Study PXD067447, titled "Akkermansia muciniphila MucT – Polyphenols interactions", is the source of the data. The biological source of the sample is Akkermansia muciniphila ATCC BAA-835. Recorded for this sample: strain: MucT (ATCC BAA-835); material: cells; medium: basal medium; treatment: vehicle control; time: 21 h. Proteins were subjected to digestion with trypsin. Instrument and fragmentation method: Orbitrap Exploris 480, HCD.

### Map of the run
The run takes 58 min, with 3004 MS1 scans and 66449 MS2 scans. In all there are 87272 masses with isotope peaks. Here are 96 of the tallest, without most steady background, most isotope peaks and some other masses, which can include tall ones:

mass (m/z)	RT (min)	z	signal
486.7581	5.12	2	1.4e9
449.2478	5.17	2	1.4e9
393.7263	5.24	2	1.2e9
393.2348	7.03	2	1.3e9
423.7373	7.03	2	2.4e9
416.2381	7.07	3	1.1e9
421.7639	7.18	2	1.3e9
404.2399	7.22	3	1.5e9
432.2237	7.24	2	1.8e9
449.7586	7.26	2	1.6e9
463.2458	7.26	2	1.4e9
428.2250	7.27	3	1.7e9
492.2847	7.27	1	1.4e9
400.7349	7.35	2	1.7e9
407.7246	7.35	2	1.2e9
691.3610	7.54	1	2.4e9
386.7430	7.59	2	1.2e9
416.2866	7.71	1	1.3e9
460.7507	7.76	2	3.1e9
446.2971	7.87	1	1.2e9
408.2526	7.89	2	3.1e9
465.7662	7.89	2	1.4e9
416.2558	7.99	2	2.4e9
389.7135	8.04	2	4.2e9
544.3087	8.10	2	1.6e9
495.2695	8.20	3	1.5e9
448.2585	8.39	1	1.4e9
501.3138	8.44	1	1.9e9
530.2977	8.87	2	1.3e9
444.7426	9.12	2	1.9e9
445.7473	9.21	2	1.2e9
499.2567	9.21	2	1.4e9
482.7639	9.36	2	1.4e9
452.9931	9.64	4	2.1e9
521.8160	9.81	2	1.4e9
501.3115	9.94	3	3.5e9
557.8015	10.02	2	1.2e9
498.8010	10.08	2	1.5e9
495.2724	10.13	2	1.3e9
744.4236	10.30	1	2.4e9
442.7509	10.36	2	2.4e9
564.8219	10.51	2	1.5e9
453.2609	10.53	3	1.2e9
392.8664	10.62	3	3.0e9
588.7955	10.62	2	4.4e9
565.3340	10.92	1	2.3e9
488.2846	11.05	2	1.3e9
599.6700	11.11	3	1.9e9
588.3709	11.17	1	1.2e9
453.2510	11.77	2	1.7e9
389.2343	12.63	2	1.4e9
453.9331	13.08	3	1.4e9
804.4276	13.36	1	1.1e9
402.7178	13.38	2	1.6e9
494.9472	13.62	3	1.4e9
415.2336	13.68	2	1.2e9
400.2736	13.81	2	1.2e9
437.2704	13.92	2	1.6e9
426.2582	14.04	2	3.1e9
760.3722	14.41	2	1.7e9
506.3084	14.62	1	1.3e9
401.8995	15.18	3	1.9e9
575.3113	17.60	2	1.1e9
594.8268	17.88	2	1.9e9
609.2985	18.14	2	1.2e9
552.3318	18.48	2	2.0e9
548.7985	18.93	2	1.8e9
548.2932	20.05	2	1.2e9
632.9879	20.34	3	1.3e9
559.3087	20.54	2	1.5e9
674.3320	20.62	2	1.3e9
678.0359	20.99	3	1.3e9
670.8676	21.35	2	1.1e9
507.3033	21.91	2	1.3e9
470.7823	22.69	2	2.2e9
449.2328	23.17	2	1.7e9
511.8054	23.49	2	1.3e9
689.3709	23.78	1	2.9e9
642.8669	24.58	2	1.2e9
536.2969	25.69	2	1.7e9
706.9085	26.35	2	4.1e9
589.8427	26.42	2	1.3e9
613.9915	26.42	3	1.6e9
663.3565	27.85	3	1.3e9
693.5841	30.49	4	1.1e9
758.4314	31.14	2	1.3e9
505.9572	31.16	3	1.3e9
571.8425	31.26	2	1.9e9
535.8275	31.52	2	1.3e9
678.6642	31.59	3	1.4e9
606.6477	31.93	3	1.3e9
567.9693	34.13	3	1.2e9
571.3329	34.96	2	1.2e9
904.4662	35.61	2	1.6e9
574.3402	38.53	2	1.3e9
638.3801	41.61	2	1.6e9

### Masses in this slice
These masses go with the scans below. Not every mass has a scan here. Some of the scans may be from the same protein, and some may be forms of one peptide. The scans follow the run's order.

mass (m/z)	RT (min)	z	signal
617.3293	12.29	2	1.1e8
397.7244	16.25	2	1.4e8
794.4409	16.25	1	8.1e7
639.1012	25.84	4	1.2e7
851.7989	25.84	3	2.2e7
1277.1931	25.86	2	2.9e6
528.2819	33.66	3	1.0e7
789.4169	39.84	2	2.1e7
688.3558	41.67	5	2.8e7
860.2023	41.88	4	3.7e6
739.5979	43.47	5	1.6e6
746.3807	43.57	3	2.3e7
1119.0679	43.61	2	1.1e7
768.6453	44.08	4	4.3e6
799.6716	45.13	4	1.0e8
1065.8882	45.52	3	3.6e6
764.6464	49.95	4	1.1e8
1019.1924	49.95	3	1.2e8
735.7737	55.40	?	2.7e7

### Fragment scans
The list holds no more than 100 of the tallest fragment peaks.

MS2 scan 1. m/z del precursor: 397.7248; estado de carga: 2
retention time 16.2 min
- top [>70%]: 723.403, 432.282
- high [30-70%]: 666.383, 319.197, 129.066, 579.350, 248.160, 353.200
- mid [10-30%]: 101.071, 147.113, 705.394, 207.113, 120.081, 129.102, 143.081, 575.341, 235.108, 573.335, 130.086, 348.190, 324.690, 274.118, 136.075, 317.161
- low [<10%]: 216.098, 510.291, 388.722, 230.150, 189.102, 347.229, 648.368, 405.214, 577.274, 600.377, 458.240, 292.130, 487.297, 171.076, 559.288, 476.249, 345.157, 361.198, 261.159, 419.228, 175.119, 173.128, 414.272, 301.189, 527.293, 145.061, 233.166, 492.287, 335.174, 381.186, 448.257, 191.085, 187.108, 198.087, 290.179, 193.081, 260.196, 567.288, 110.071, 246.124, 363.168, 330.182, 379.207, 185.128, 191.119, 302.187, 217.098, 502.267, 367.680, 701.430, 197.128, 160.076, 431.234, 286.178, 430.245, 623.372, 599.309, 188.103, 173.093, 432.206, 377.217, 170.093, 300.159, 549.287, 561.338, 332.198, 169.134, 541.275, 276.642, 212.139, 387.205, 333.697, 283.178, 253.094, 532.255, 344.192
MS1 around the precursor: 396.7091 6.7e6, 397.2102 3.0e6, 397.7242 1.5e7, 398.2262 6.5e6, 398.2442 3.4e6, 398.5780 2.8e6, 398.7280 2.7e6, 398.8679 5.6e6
Best candidate: AGSFLATK, 99%
Fragment matches: 101.071 a2, 120.081 imm. F, 129.066 b2, 129.102 y1-H2O, 130.086 y1-NH3, 145.061 internal-GS, 147.113 y1, 173.093 internal-AT, 185.128 internal-LA, 188.103 a3, 198.087 b3-H2O, 207.113 internal-SF-CO, 216.098 b3, 217.098 internal-SF-H2O, 230.150 y2-H2O, 233.166 internal-FL-CO, 235.108 internal-SF, 248.160 y2, 261.159 internal-FL, 274.118 internal-GSF-H2O, 286.178 internal-LAT, 290.179 y5^2, 292.130 internal-GSF, 301.189 y3-H2O, 319.197 y3, 324.690 y6-H2O^2, 330.182 internal-SFL-H2O, 332.198 internal-FLA, 333.697 y6^2, 345.157 b4-H2O, 348.190 internal-SFL, 353.200 y7-H2O^2, 363.168 b4, 388.722 precursor-H2O^2, 405.214 internal-GSFL, 414.272 y4-H2O, 419.228 internal-SFLA, 432.282 y4, 448.257 a5, 458.240 b5-H2O, 476.249 b5, 561.338 y5-H2O, 579.350 y5, 648.368 y6-H2O, 666.383 y6, 705.394 y7-H2O, 723.403 y7
Probably mixed in: KHDVSLYSLK (3+, m/z 397.22): 260.196 y2, 347.229 y3, 381.186 b3, 510.291 y4, 567.288 b5, 623.372 y5

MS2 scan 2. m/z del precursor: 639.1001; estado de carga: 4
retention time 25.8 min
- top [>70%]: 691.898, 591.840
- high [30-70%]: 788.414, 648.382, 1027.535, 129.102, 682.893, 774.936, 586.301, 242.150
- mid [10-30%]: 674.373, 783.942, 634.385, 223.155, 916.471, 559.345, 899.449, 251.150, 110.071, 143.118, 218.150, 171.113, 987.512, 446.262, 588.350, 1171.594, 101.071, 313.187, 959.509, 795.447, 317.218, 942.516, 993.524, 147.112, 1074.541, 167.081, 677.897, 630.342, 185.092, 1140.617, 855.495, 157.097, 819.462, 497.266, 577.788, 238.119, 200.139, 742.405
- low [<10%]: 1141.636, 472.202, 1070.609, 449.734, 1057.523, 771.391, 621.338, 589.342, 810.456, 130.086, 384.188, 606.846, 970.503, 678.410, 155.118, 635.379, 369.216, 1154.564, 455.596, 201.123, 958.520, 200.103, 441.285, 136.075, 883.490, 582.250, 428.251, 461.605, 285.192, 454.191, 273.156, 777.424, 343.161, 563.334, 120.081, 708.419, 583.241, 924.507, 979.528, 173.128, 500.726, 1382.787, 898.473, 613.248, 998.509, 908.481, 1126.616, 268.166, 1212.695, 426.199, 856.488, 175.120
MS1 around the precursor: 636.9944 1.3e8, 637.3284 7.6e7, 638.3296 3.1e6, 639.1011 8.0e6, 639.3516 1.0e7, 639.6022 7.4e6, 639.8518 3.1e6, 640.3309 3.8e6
Best candidate: GLAAKFPVRGANLSPSAQNDLEVAK, 99%
Fragment matches: 101.071 imm. Q, 120.081 imm. F, 129.102 y1-H2O, 130.086 y1-NH3, 143.118 a2, 147.112 y1, 157.097 internal-SP-CO, 167.081 internal-SP-H2O, 171.113 b2, 185.092 internal-SP, 200.103 internal-AQ, 200.139 y2-H2O, 201.123 y2-NH3, 218.150 y2, 242.150 b3, 285.192 a4, 313.187 b4, 317.218 y3, 343.161 internal-NDL, 384.188 internal-PSAQ, 428.251 y4-H2O, 441.285 b5, 446.262 y4, 449.734 y8-H2O^2, 461.605 b14^3, 472.202 internal-NDLE, 559.345 y5, 577.788 y11-NH3^2, 586.301 y11^2, 588.350 b6, 591.840 b12^2, 648.382 b13^2, 674.373 y6, 682.893 b14-H2O^2, 691.898 b14^2, 771.391 y7-NH3, 774.936 b16-H2O^2, 783.942 b16^2, 788.414 y7, 810.456 b17-H2O^2, 819.462 b17^2, 883.490 b18^2, 899.449 y8-NH3, 916.471 y8, 987.512 y9, 1057.523 y10-NH3, 1074.541 y10, 1154.564 y11-NH3, 1171.594 y11, 1382.787 b14

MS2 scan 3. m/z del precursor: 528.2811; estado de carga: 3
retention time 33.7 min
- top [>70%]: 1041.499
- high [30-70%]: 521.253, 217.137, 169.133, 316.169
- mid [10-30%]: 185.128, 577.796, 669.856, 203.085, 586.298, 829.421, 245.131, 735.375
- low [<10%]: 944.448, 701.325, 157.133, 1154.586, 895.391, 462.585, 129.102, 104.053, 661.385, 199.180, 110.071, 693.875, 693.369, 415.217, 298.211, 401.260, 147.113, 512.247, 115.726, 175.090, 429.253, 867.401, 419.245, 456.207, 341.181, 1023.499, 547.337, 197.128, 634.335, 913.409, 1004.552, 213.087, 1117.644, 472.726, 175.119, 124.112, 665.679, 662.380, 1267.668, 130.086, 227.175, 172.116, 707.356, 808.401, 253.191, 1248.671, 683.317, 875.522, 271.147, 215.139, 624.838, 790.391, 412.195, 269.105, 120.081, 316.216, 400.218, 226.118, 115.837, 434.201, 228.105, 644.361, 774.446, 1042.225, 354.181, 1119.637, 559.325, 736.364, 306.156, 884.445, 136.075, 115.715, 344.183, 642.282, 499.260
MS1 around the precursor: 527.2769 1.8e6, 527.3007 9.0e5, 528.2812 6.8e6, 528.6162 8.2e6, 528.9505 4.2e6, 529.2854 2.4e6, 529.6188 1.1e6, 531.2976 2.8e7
Best candidate: IMALIPDKDWN[Ammonia-loss]GVK, 70%
Fragment matches: 104.053 imm. M, 129.102 y1-H2O, 130.086 y1-NH3, 147.113 y1, 157.133 internal-AL-CO, 175.090 internal-MA-CO, 185.128 internal-AL, 199.180 internal-LI-CO, 203.085 internal-MA, 213.087 internal-PD, 217.137 a2, 227.175 internal-LI, 245.131 b2, 298.211 internal-ALI, 316.169 b3, 341.181 internal-PDK, 400.218 y4, 401.260 a4, 415.217 y7^2, 429.253 b4, 456.207 internal-PDKD, 472.726 y8^2, 512.247 y9-H2O^2, 521.253 y9^2, 577.796 y10^2, 586.298 y5, 634.335 y11^2, 669.856 y12^2, 683.317 y6-H2O, 701.325 y6, 735.375 y13^2, 829.421 y7, 944.448 y8, 1041.499 y9, 1154.586 y10, 1267.668 y11

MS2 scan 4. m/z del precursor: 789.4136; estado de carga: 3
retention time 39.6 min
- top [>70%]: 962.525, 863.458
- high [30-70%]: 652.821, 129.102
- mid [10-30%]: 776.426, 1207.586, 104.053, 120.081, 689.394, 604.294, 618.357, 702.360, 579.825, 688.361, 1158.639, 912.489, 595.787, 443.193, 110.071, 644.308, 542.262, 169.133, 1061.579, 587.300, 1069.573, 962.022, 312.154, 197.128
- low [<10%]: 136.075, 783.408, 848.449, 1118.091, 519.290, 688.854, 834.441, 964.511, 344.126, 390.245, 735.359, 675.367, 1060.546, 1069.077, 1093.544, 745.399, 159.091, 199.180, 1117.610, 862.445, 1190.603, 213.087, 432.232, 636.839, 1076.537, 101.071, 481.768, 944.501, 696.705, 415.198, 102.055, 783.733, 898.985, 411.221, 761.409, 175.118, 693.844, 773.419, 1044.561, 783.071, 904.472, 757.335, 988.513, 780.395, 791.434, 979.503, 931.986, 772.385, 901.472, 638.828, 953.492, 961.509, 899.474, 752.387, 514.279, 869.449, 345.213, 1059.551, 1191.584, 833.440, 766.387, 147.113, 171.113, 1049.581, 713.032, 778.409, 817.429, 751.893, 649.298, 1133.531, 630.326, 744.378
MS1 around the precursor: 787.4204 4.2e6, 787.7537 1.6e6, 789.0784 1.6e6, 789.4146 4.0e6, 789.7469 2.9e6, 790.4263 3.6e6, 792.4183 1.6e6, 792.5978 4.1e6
Best candidate: MPDVVKFFENPVVSSAVESRK with an M+1 precursor, 99%
Fragment matches: 102.055 imm. E, 104.053 imm. M, 120.081 imm. F, 129.102 y1-H2O, 147.113 y1, 169.133 internal-PV-CO, 171.113 internal-AV, 197.128 internal-PV, 213.087 internal-PD, 312.154 internal-PDV, 344.126 b3, 390.245 y3, 411.221 internal-PDVV, 432.232 y8^2, 443.193 b4, 481.768 y9^2, 519.290 y4, 542.262 b5, 579.825 y11^2, 595.787 b10-NH3^2, 604.294 b10^2, 618.357 y5, 636.839 y12^2, 644.308 b11-NH3^2, 652.821 b11^2, 689.394 y6, 693.844 b12-NH3^2, 702.360 b12^2, 745.399 y20^3, 751.893 b13^2, 766.387 y14-NH3^2, 776.426 y7, 783.071 precursor-H2O^3, 783.408 precursor-NH3^3, 817.429 b7, 848.449 y15^2, 863.458 y8, 912.489 y16^2, 944.501 y9-H2O, 953.492 y17-NH3^2, 962.022 y17^2, 962.525 y9, 964.511 b8, 979.503 b18-H2O^2, 988.513 b18^2, 1044.561 y10-NH3, 1060.546 y19-NH3^2, 1061.579 y10, 1069.077 y19^2, 1069.573 y19^2 13C, 1093.544 b9, 1117.610 y20^2, 1158.639 y11, 1207.586 b10

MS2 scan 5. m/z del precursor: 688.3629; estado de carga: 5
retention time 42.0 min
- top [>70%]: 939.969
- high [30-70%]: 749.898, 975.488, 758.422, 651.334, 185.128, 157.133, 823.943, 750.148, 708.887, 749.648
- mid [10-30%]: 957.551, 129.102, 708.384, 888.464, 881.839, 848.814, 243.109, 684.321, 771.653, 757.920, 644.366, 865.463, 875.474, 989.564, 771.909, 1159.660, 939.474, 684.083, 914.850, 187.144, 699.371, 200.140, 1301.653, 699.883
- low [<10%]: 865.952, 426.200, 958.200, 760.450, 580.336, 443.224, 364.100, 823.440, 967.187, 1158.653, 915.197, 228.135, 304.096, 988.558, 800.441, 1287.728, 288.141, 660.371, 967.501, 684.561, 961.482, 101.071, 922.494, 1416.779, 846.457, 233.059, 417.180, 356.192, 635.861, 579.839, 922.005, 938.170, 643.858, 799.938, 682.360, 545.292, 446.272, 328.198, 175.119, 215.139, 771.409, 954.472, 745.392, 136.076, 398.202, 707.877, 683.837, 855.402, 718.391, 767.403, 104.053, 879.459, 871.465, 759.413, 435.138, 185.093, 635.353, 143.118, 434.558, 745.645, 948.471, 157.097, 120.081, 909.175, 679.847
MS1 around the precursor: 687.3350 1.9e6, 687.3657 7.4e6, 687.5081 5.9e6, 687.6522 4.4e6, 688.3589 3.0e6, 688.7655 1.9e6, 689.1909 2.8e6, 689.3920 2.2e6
Best candidate: GANLSPSAQNDLEVAKIMALIPDKDWNGVKSR, 90%
Fragment matches: 101.071 a2, 104.053 imm. M, 175.119 y1, 243.109 b3, 328.198 a4, 356.192 b4, 426.200 b5-NH3, 434.558 y11^3, 443.224 b5, 545.292 y9^2, 651.334 y11^2, 660.371 y6, 699.371 y12-NH3^2, 707.877 y12^2, 799.938 y14^2, 800.441 y14^2 13C, 846.457 y7, 865.463 y15^2, 871.465 y23^3, 922.005 y16^2, 961.482 y8, 1301.653 y11
Probably mixed in: IACEMVEQGLIDWKTAVR (3+, m/z 688.02): 185.128 b2, 417.180 b4, 446.272 y4, 760.450 y6, 875.474 y7, 988.558 y8

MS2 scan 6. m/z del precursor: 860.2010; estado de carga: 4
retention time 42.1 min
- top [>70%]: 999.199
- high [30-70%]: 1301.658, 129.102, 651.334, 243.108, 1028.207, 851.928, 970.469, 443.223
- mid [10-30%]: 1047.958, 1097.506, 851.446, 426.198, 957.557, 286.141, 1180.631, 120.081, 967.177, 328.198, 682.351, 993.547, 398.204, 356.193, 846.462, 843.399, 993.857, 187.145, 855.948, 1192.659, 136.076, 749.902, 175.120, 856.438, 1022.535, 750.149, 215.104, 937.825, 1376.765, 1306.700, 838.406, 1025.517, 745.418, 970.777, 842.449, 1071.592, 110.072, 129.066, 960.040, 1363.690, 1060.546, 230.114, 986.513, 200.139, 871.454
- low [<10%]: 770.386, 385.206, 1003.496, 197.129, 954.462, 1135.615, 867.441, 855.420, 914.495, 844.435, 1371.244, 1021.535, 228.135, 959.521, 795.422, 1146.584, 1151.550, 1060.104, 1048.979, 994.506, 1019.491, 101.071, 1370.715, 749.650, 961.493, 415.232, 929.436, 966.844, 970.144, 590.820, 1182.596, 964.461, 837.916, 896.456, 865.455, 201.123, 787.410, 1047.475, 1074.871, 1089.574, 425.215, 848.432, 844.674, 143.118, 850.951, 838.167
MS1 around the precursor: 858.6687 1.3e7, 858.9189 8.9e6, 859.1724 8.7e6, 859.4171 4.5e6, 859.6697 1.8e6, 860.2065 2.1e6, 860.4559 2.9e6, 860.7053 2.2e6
The same neutral mass as scan 5, at another charge and at about the same time. Recurring here: that scan's b5, y1, y7, y8, y11, y11^2, y15^2 and y23^3.
Best candidate: GANLSPSAQNDLEVAKIMALIPDKDWNGVKSR, 90%
Fragment matches: 101.071 a2, 129.066 b2, 175.120 y1, 243.108 b3, 328.198 a4, 356.193 b4, 385.206 internal-LSPS, 415.232 a5, 425.215 b5-H2O, 426.198 b5-NH3, 443.223 b5, 651.334 y11^2, 846.462 y7, 855.948 precursor-NH3^4, 856.438 y15-H2O^2, 865.455 y15^2, 871.454 y23^3, 937.825 y25^3, 961.493 y8, 966.844 y26^3, 967.177 y26^3 13C, 999.199 y27^3, 1028.207 y28^3, 1060.546 b21-NH3^2, 1089.574 y9, 1135.615 y20^2, 1151.550 b12-NH3, 1301.658 y11, 1306.700 y23^2, 1370.715 y24^2

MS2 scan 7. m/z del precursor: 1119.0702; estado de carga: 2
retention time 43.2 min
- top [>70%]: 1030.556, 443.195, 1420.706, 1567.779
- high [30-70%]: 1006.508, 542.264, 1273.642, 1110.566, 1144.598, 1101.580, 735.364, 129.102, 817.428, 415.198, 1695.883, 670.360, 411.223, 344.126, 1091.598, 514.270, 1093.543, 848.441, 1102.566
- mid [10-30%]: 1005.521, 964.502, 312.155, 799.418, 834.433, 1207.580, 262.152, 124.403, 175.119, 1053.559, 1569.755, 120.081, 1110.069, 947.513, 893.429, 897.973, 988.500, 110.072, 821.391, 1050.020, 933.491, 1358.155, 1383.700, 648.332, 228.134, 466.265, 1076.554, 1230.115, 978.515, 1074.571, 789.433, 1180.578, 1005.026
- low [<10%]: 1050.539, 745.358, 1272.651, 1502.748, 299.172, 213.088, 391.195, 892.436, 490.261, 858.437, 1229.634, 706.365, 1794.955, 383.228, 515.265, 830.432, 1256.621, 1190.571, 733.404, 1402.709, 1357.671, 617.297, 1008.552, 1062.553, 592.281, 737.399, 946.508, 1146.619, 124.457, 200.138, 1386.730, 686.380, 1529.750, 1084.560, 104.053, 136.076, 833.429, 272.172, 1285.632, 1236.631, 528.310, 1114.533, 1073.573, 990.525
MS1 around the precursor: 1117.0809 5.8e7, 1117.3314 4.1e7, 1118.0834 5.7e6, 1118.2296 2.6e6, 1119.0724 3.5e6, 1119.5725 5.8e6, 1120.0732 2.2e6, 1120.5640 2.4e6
Best candidate: MPDVVKFFENPVVSSAVESR, 99%
Fragment matches: 104.053 imm. M, 120.081 imm. F, 175.119 y1, 213.088 internal-PD, 262.152 y2, 312.155 internal-PDV, 344.126 b3, 383.228 internal-PVVS, 391.195 y3, 411.223 internal-PDVV, 443.195 b4, 490.261 y4, 514.270 a5, 542.264 b5, 648.332 y6, 670.360 b6, 735.364 y7, 789.433 a7, 799.418 b7-H2O, 817.428 b7, 834.433 y8, 848.441 y15^2, 897.973 y16^2, 933.491 y9, 947.513 y17^2, 964.502 b8, 988.500 b18^2, 1005.026 y18^2, 1030.556 y10, 1053.559 y19^2, 1093.543 b9, 1110.069 precursor-H2O^2, 1110.566 precursor-NH3^2, 1144.598 y11, 1190.571 b10-NH3, 1207.580 b10, 1256.621 y12-NH3, 1273.642 y12, 1402.709 y13-H2O, 1420.706 y13, 1567.779 y14, 1695.883 y15, 1794.955 y16

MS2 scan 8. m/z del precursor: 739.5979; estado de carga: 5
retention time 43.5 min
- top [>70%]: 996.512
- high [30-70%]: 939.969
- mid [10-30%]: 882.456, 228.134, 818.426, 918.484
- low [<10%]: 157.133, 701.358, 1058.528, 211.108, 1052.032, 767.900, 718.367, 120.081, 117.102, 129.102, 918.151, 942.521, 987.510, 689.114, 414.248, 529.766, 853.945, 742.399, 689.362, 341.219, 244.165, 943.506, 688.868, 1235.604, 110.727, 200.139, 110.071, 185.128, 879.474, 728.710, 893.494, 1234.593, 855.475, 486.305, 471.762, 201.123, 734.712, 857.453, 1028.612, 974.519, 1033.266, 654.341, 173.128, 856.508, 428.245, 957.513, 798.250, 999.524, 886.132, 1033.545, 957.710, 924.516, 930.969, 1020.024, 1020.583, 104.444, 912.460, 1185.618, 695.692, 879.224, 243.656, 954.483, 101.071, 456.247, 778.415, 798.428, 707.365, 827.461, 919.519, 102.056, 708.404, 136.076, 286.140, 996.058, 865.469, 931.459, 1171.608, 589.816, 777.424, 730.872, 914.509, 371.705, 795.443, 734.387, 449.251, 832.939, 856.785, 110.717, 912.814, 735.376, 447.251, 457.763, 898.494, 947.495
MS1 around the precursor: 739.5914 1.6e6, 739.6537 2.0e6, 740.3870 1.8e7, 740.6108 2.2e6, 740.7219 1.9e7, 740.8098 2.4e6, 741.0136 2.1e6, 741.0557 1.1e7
Best candidate: FPVRGANLSPSAQNDLEVAKIMALIPDKDWNGVK, 60%
Fragment matches: 101.071 imm. Q, 102.056 imm. E, 120.081 imm. F, 129.102 y1-H2O, 371.705 b7^2, 428.245 b8^2, 471.762 b9^2, 529.766 y9^2, 654.341 b13-H2O^2, 735.376 y13-NH3^2, 742.399 b7, 855.475 b8, 856.785 y23^3, 879.474 b25^3, 918.151 y25^3, 918.484 y25^3 13C, 924.516 b9-H2O, 939.969 b18-NH3^2, 942.521 b9, 1058.528 y9, 1171.608 y10

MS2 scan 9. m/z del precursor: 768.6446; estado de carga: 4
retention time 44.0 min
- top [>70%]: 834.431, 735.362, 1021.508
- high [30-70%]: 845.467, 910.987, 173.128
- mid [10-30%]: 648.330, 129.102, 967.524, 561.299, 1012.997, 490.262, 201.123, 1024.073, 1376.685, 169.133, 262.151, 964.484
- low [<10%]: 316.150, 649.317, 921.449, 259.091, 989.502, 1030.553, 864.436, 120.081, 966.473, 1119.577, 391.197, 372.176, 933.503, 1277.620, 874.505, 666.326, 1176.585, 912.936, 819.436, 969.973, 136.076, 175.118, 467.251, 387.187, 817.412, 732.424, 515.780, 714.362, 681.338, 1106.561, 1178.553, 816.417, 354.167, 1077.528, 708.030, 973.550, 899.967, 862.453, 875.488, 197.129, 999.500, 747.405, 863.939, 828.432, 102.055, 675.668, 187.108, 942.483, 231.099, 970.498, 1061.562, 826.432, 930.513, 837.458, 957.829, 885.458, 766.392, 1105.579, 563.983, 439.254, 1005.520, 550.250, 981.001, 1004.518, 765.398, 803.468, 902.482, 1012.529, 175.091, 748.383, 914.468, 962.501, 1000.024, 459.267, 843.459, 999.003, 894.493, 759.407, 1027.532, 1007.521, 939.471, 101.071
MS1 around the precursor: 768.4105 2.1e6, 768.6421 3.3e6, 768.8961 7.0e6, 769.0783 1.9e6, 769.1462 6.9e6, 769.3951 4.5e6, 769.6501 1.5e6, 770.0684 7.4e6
Against scan 7, this peptide measures about 834.42 Da heavier. Shared peaks include that scan's y2, y3, y4, y6, y7, y8, y9 and y10. Shifted by that mass: scan 7's b3 to 1178.553 (b10 here), b4 to 1277.620 (b11 here), b5 to 1376.685 (b12 here).
Best candidate: SLDAYLRM[Oxidation]PDVVKFFENPVVSSAVESR, 99%
Fragment matches: 102.055 imm. E, 120.081 imm. F, 136.076 imm. Y, 169.133 internal-PV-CO, 173.128 a2, 175.118 y1, 187.108 internal-VS, 197.129 internal-PV, 201.123 b2, 262.151 y2, 316.150 b3, 387.187 b4, 391.197 y3, 467.251 y9^2, 490.262 y4, 515.780 y10^2, 550.250 b5, 561.299 y5, 648.330 y6, 681.338 b17^3, 735.362 y7, 816.417 y8-H2O, 817.412 y8-NH3, 819.436 b7, 826.432 b14^2, 834.431 y8, 899.967 b15^2, 933.503 y9, 964.484 b16^2, 966.473 b8, 1012.997 b17-NH3^2, 1021.508 b17^2, 1030.553 y10, 1119.577 b19^2, 1178.553 b10, 1277.620 b11, 1376.685 b12

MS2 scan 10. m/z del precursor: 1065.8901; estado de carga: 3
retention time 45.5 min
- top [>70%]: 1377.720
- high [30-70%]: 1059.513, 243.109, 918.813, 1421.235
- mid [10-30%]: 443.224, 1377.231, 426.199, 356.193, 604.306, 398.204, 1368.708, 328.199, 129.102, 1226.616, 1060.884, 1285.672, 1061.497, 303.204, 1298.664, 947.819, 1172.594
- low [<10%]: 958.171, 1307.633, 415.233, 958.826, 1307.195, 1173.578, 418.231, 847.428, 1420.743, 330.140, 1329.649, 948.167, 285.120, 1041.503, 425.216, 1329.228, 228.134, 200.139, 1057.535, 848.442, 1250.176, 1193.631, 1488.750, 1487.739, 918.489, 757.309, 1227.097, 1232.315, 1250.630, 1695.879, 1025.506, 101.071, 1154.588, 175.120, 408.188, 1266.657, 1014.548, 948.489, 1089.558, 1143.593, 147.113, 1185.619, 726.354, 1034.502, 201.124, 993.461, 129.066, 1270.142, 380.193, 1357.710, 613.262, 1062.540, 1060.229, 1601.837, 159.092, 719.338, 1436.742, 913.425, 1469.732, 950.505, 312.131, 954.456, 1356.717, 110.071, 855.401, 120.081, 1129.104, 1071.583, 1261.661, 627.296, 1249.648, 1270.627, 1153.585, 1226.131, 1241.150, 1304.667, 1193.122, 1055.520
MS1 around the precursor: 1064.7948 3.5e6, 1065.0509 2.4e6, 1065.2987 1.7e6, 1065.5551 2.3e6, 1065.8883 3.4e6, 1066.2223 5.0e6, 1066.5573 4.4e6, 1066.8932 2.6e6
Relative to scan 6, the neutral mass is about 242.13 Da lighter. Recurring here: scan 6's b2, b3, b4 and b5. Moved by the same mass, divided by the ion's charge: that scan's y11 to 1059.513 (y9 here), y20^2 to 1014.548 (y18^2 here), y23^2 to 1185.619 (y21^2 here), y24^2 to 1249.648 (y22^2 here).
Best candidate: GANLSPSAQNDLEVAKIMALIPDKDWN[Deamidated]GVK, 98%
Fragment matches: 101.071 a2, 129.066 b2, 129.102 y1-H2O, 147.113 y1, 159.092 imm. W, 243.109 b3, 303.204 y3, 328.199 a4, 356.193 b4, 415.233 a5, 418.231 y4, 425.216 b5-H2O, 426.199 b5-NH3, 443.224 b5, 604.306 y5, 613.262 internal-PSAQND, 719.338 y6, 847.428 y7, 1014.548 y18^2, 1041.503 y9-H2O, 1059.513 y9, 1154.588 y10-H2O, 1172.594 y10, 1185.619 y21^2, 1241.150 y22-NH3^2, 1249.648 y22^2, 1285.672 y11, 1356.717 y12, 1357.710 y12 13C, 1368.708 y25-NH3^2, 1377.231 y25^2, 1420.743 y26^2, 1469.732 y13-H2O, 1487.739 y13, 1488.750 y13 13C

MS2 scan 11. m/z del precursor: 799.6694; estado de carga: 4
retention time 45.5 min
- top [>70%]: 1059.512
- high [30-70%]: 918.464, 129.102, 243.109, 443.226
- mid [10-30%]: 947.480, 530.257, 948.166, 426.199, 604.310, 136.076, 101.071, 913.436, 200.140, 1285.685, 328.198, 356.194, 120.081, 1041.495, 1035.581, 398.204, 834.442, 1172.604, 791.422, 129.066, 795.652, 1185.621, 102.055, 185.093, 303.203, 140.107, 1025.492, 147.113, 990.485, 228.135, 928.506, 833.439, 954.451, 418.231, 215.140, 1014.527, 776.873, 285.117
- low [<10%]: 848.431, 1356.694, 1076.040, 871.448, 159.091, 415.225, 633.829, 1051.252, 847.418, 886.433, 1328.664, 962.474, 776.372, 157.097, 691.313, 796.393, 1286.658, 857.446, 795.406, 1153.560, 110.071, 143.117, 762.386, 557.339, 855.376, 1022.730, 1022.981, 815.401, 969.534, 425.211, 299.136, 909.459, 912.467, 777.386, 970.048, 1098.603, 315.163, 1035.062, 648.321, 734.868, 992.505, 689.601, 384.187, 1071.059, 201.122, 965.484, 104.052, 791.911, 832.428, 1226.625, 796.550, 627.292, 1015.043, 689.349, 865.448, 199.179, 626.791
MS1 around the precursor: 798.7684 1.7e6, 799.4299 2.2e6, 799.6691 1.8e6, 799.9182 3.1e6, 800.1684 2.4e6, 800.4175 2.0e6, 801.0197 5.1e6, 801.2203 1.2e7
Same neutral mass as scan 10, at another charge and at about the same time. Recurring here: scan 10's y5, y7, y9, y10, y11, y12, y18^2 and y21^2.
Best candidate: GANLSPSAQNDLEVAKIMALIPDKDWN[Deamidated]GVK, 98%
Fragment matches: 101.071 a2, 102.055 imm. E, 104.052 imm. M, 129.066 b2, 129.102 y1-H2O, 147.113 y1, 157.097 internal-GV, 159.091 imm. W, 185.093 internal-SP, 200.140 internal-AK, 201.122 internal-LS, 228.135 internal-NL, 243.109 b3, 303.203 y3, 315.163 internal-NLS, 328.198 a4, 356.194 b4, 384.187 internal-PSAQ, 418.231 y4, 425.211 b5-H2O, 426.199 b5-NH3, 443.226 b5, 530.257 y9^2, 604.310 y5, 791.911 y14-H2O^2, 795.406 precursor-NH3^4, 795.652 precursor-NH3^4 13C, 833.439 y22^3, 847.418 y7, 918.464 y25^3, 947.480 y26^3, 962.474 y8, 1014.527 y18^2, 1041.495 y9-H2O, 1059.512 y9, 1172.604 y10, 1185.621 y21^2, 1285.685 y11, 1328.664 y24^2, 1356.694 y12

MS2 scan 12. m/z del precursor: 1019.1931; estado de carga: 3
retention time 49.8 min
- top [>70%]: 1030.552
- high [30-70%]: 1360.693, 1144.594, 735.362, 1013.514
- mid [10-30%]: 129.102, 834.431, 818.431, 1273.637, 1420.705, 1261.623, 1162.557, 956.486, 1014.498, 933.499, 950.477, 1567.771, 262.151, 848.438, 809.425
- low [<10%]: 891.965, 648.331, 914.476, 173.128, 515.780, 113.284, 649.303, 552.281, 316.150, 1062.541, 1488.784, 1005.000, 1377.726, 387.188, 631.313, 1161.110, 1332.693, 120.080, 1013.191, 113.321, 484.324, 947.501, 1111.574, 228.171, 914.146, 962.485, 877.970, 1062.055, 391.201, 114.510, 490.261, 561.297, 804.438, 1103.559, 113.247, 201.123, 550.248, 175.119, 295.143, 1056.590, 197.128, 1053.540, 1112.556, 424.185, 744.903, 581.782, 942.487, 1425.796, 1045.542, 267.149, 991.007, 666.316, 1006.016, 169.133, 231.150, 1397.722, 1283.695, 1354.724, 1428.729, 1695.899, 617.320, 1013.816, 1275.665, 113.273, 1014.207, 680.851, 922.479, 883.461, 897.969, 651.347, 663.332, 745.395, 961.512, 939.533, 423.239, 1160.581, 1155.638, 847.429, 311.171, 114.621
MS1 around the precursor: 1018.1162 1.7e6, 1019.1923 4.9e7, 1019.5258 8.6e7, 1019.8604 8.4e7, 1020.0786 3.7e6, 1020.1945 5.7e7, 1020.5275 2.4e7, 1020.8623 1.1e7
Relative to scan 9, the neutral mass is about 15.99 Da lighter. Shared peaks include scan 9's y4, y5, y6, y7, y8, y9, y10 and y10^2. Moved by the same mass, divided by the ion's charge: scan 9's b8 to 950.477, b10 to 1162.557, b11 to 1261.623, b12 to 1360.693, b14^2 to 818.431.
Best candidate: SLDAYLRMPDVVKFFENPVVSSAVESR, 99%
Fragment matches: 120.080 imm. F, 169.133 internal-PV-CO, 173.128 a2, 175.119 y1, 197.128 internal-PV, 201.123 b2, 228.171 internal-VK, 262.151 y2, 267.149 internal-FF-CO, 295.143 internal-FF, 311.171 internal-NPV, 316.150 b3, 387.188 b4, 423.239 internal-KFF, 424.185 internal-FFE, 490.261 y4, 515.780 y10^2, 550.248 b5, 552.281 internal-KFFE, 561.297 y5, 581.782 b10^2, 631.313 b11^2, 648.331 y6, 663.332 b6, 680.851 b12^2, 735.362 y7, 744.903 b13^2, 809.425 b14-H2O^2, 818.431 b14^2, 834.431 y8, 848.438 y15^2, 883.461 b15-NH3^2, 891.965 b15^2, 897.969 y16^2, 914.146 y24^3, 914.476 y24^3 13C, 922.479 a8, 933.499 y9, 947.501 y17^2, 950.477 b8, 956.486 b16^2, 1005.000 b17-NH3^2, 1013.191 precursor-H2O^3, 1013.514 b17^2, 1030.552 y10, 1053.540 y19^2, 1111.574 b19^2, 1144.594 y11, 1161.110 b20^2, 1162.557 b10, 1261.623 b11, 1273.637 y12, 1332.693 a12, 1360.693 b12, 1420.705 y13, 1488.784 b13, 1567.771 y14

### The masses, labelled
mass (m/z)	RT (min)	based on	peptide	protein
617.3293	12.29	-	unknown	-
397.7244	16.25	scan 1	AGSFLATK	Tetratricopeptide repeat protein (B2UP11)
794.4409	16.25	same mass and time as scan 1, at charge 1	AGSFLATK	Tetratricopeptide repeat protein (B2UP11)
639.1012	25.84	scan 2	GLAAKFPVRGANLSPSAQNDLEVAK	Tetratricopeptide repeat protein (B2UP11)
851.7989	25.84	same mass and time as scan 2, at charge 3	GLAAKFPVRGANLSPSAQNDLEVAK	Tetratricopeptide repeat protein (B2UP11)
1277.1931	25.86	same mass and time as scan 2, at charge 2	GLAAKFPVRGANLSPSAQNDLEVAK	Tetratricopeptide repeat protein (B2UP11)
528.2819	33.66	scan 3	IMALIPDKDWN[Ammonia-loss]GVK (uncertain)	Tetratricopeptide repeat protein (B2UP11), if the peptide is right
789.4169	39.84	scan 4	MPDVVKFFENPVVSSAVESRK with an M+1 precursor	Tetratricopeptide repeat protein (B2UP11)
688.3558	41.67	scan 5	GANLSPSAQNDLEVAKIMALIPDKDWNGVKSR	Tetratricopeptide repeat protein (B2UP11)
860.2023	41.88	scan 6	GANLSPSAQNDLEVAKIMALIPDKDWNGVKSR	Tetratricopeptide repeat protein (B2UP11)
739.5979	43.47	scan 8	FPVRGANLSPSAQNDLEVAKIMALIPDKDWNGVK (uncertain)	Tetratricopeptide repeat protein (B2UP11), if the peptide is right
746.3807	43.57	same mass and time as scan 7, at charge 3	MPDVVKFFENPVVSSAVESR	Tetratricopeptide repeat protein (B2UP11)
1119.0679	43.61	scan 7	MPDVVKFFENPVVSSAVESR	Tetratricopeptide repeat protein (B2UP11)
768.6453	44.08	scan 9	SLDAYLRM[Oxidation]PDVVKFFENPVVSSAVESR	Tetratricopeptide repeat protein (B2UP11)
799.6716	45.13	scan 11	GANLSPSAQNDLEVAKIMALIPDKDWN[Deamidated]GVK	Tetratricopeptide repeat protein (B2UP11)
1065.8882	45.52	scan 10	GANLSPSAQNDLEVAKIMALIPDKDWN[Deamidated]GVK	Tetratricopeptide repeat protein (B2UP11)
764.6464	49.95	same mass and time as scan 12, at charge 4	SLDAYLRMPDVVKFFENPVVSSAVESR	Tetratricopeptide repeat protein (B2UP11)
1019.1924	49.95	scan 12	SLDAYLRMPDVVKFFENPVVSSAVESR	Tetratricopeptide repeat protein (B2UP11)
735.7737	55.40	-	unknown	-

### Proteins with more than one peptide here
- Scans 1, 2, 4, 5, 6, 7, 9, 10, 11 and 12: 7 peptides of Tetratricopeptide repeat protein (Amuc_0543, B2UP11). These scans cover residues 139-187 and 241-268 of its 340 residues. Scans 3 and 8 may belong here too.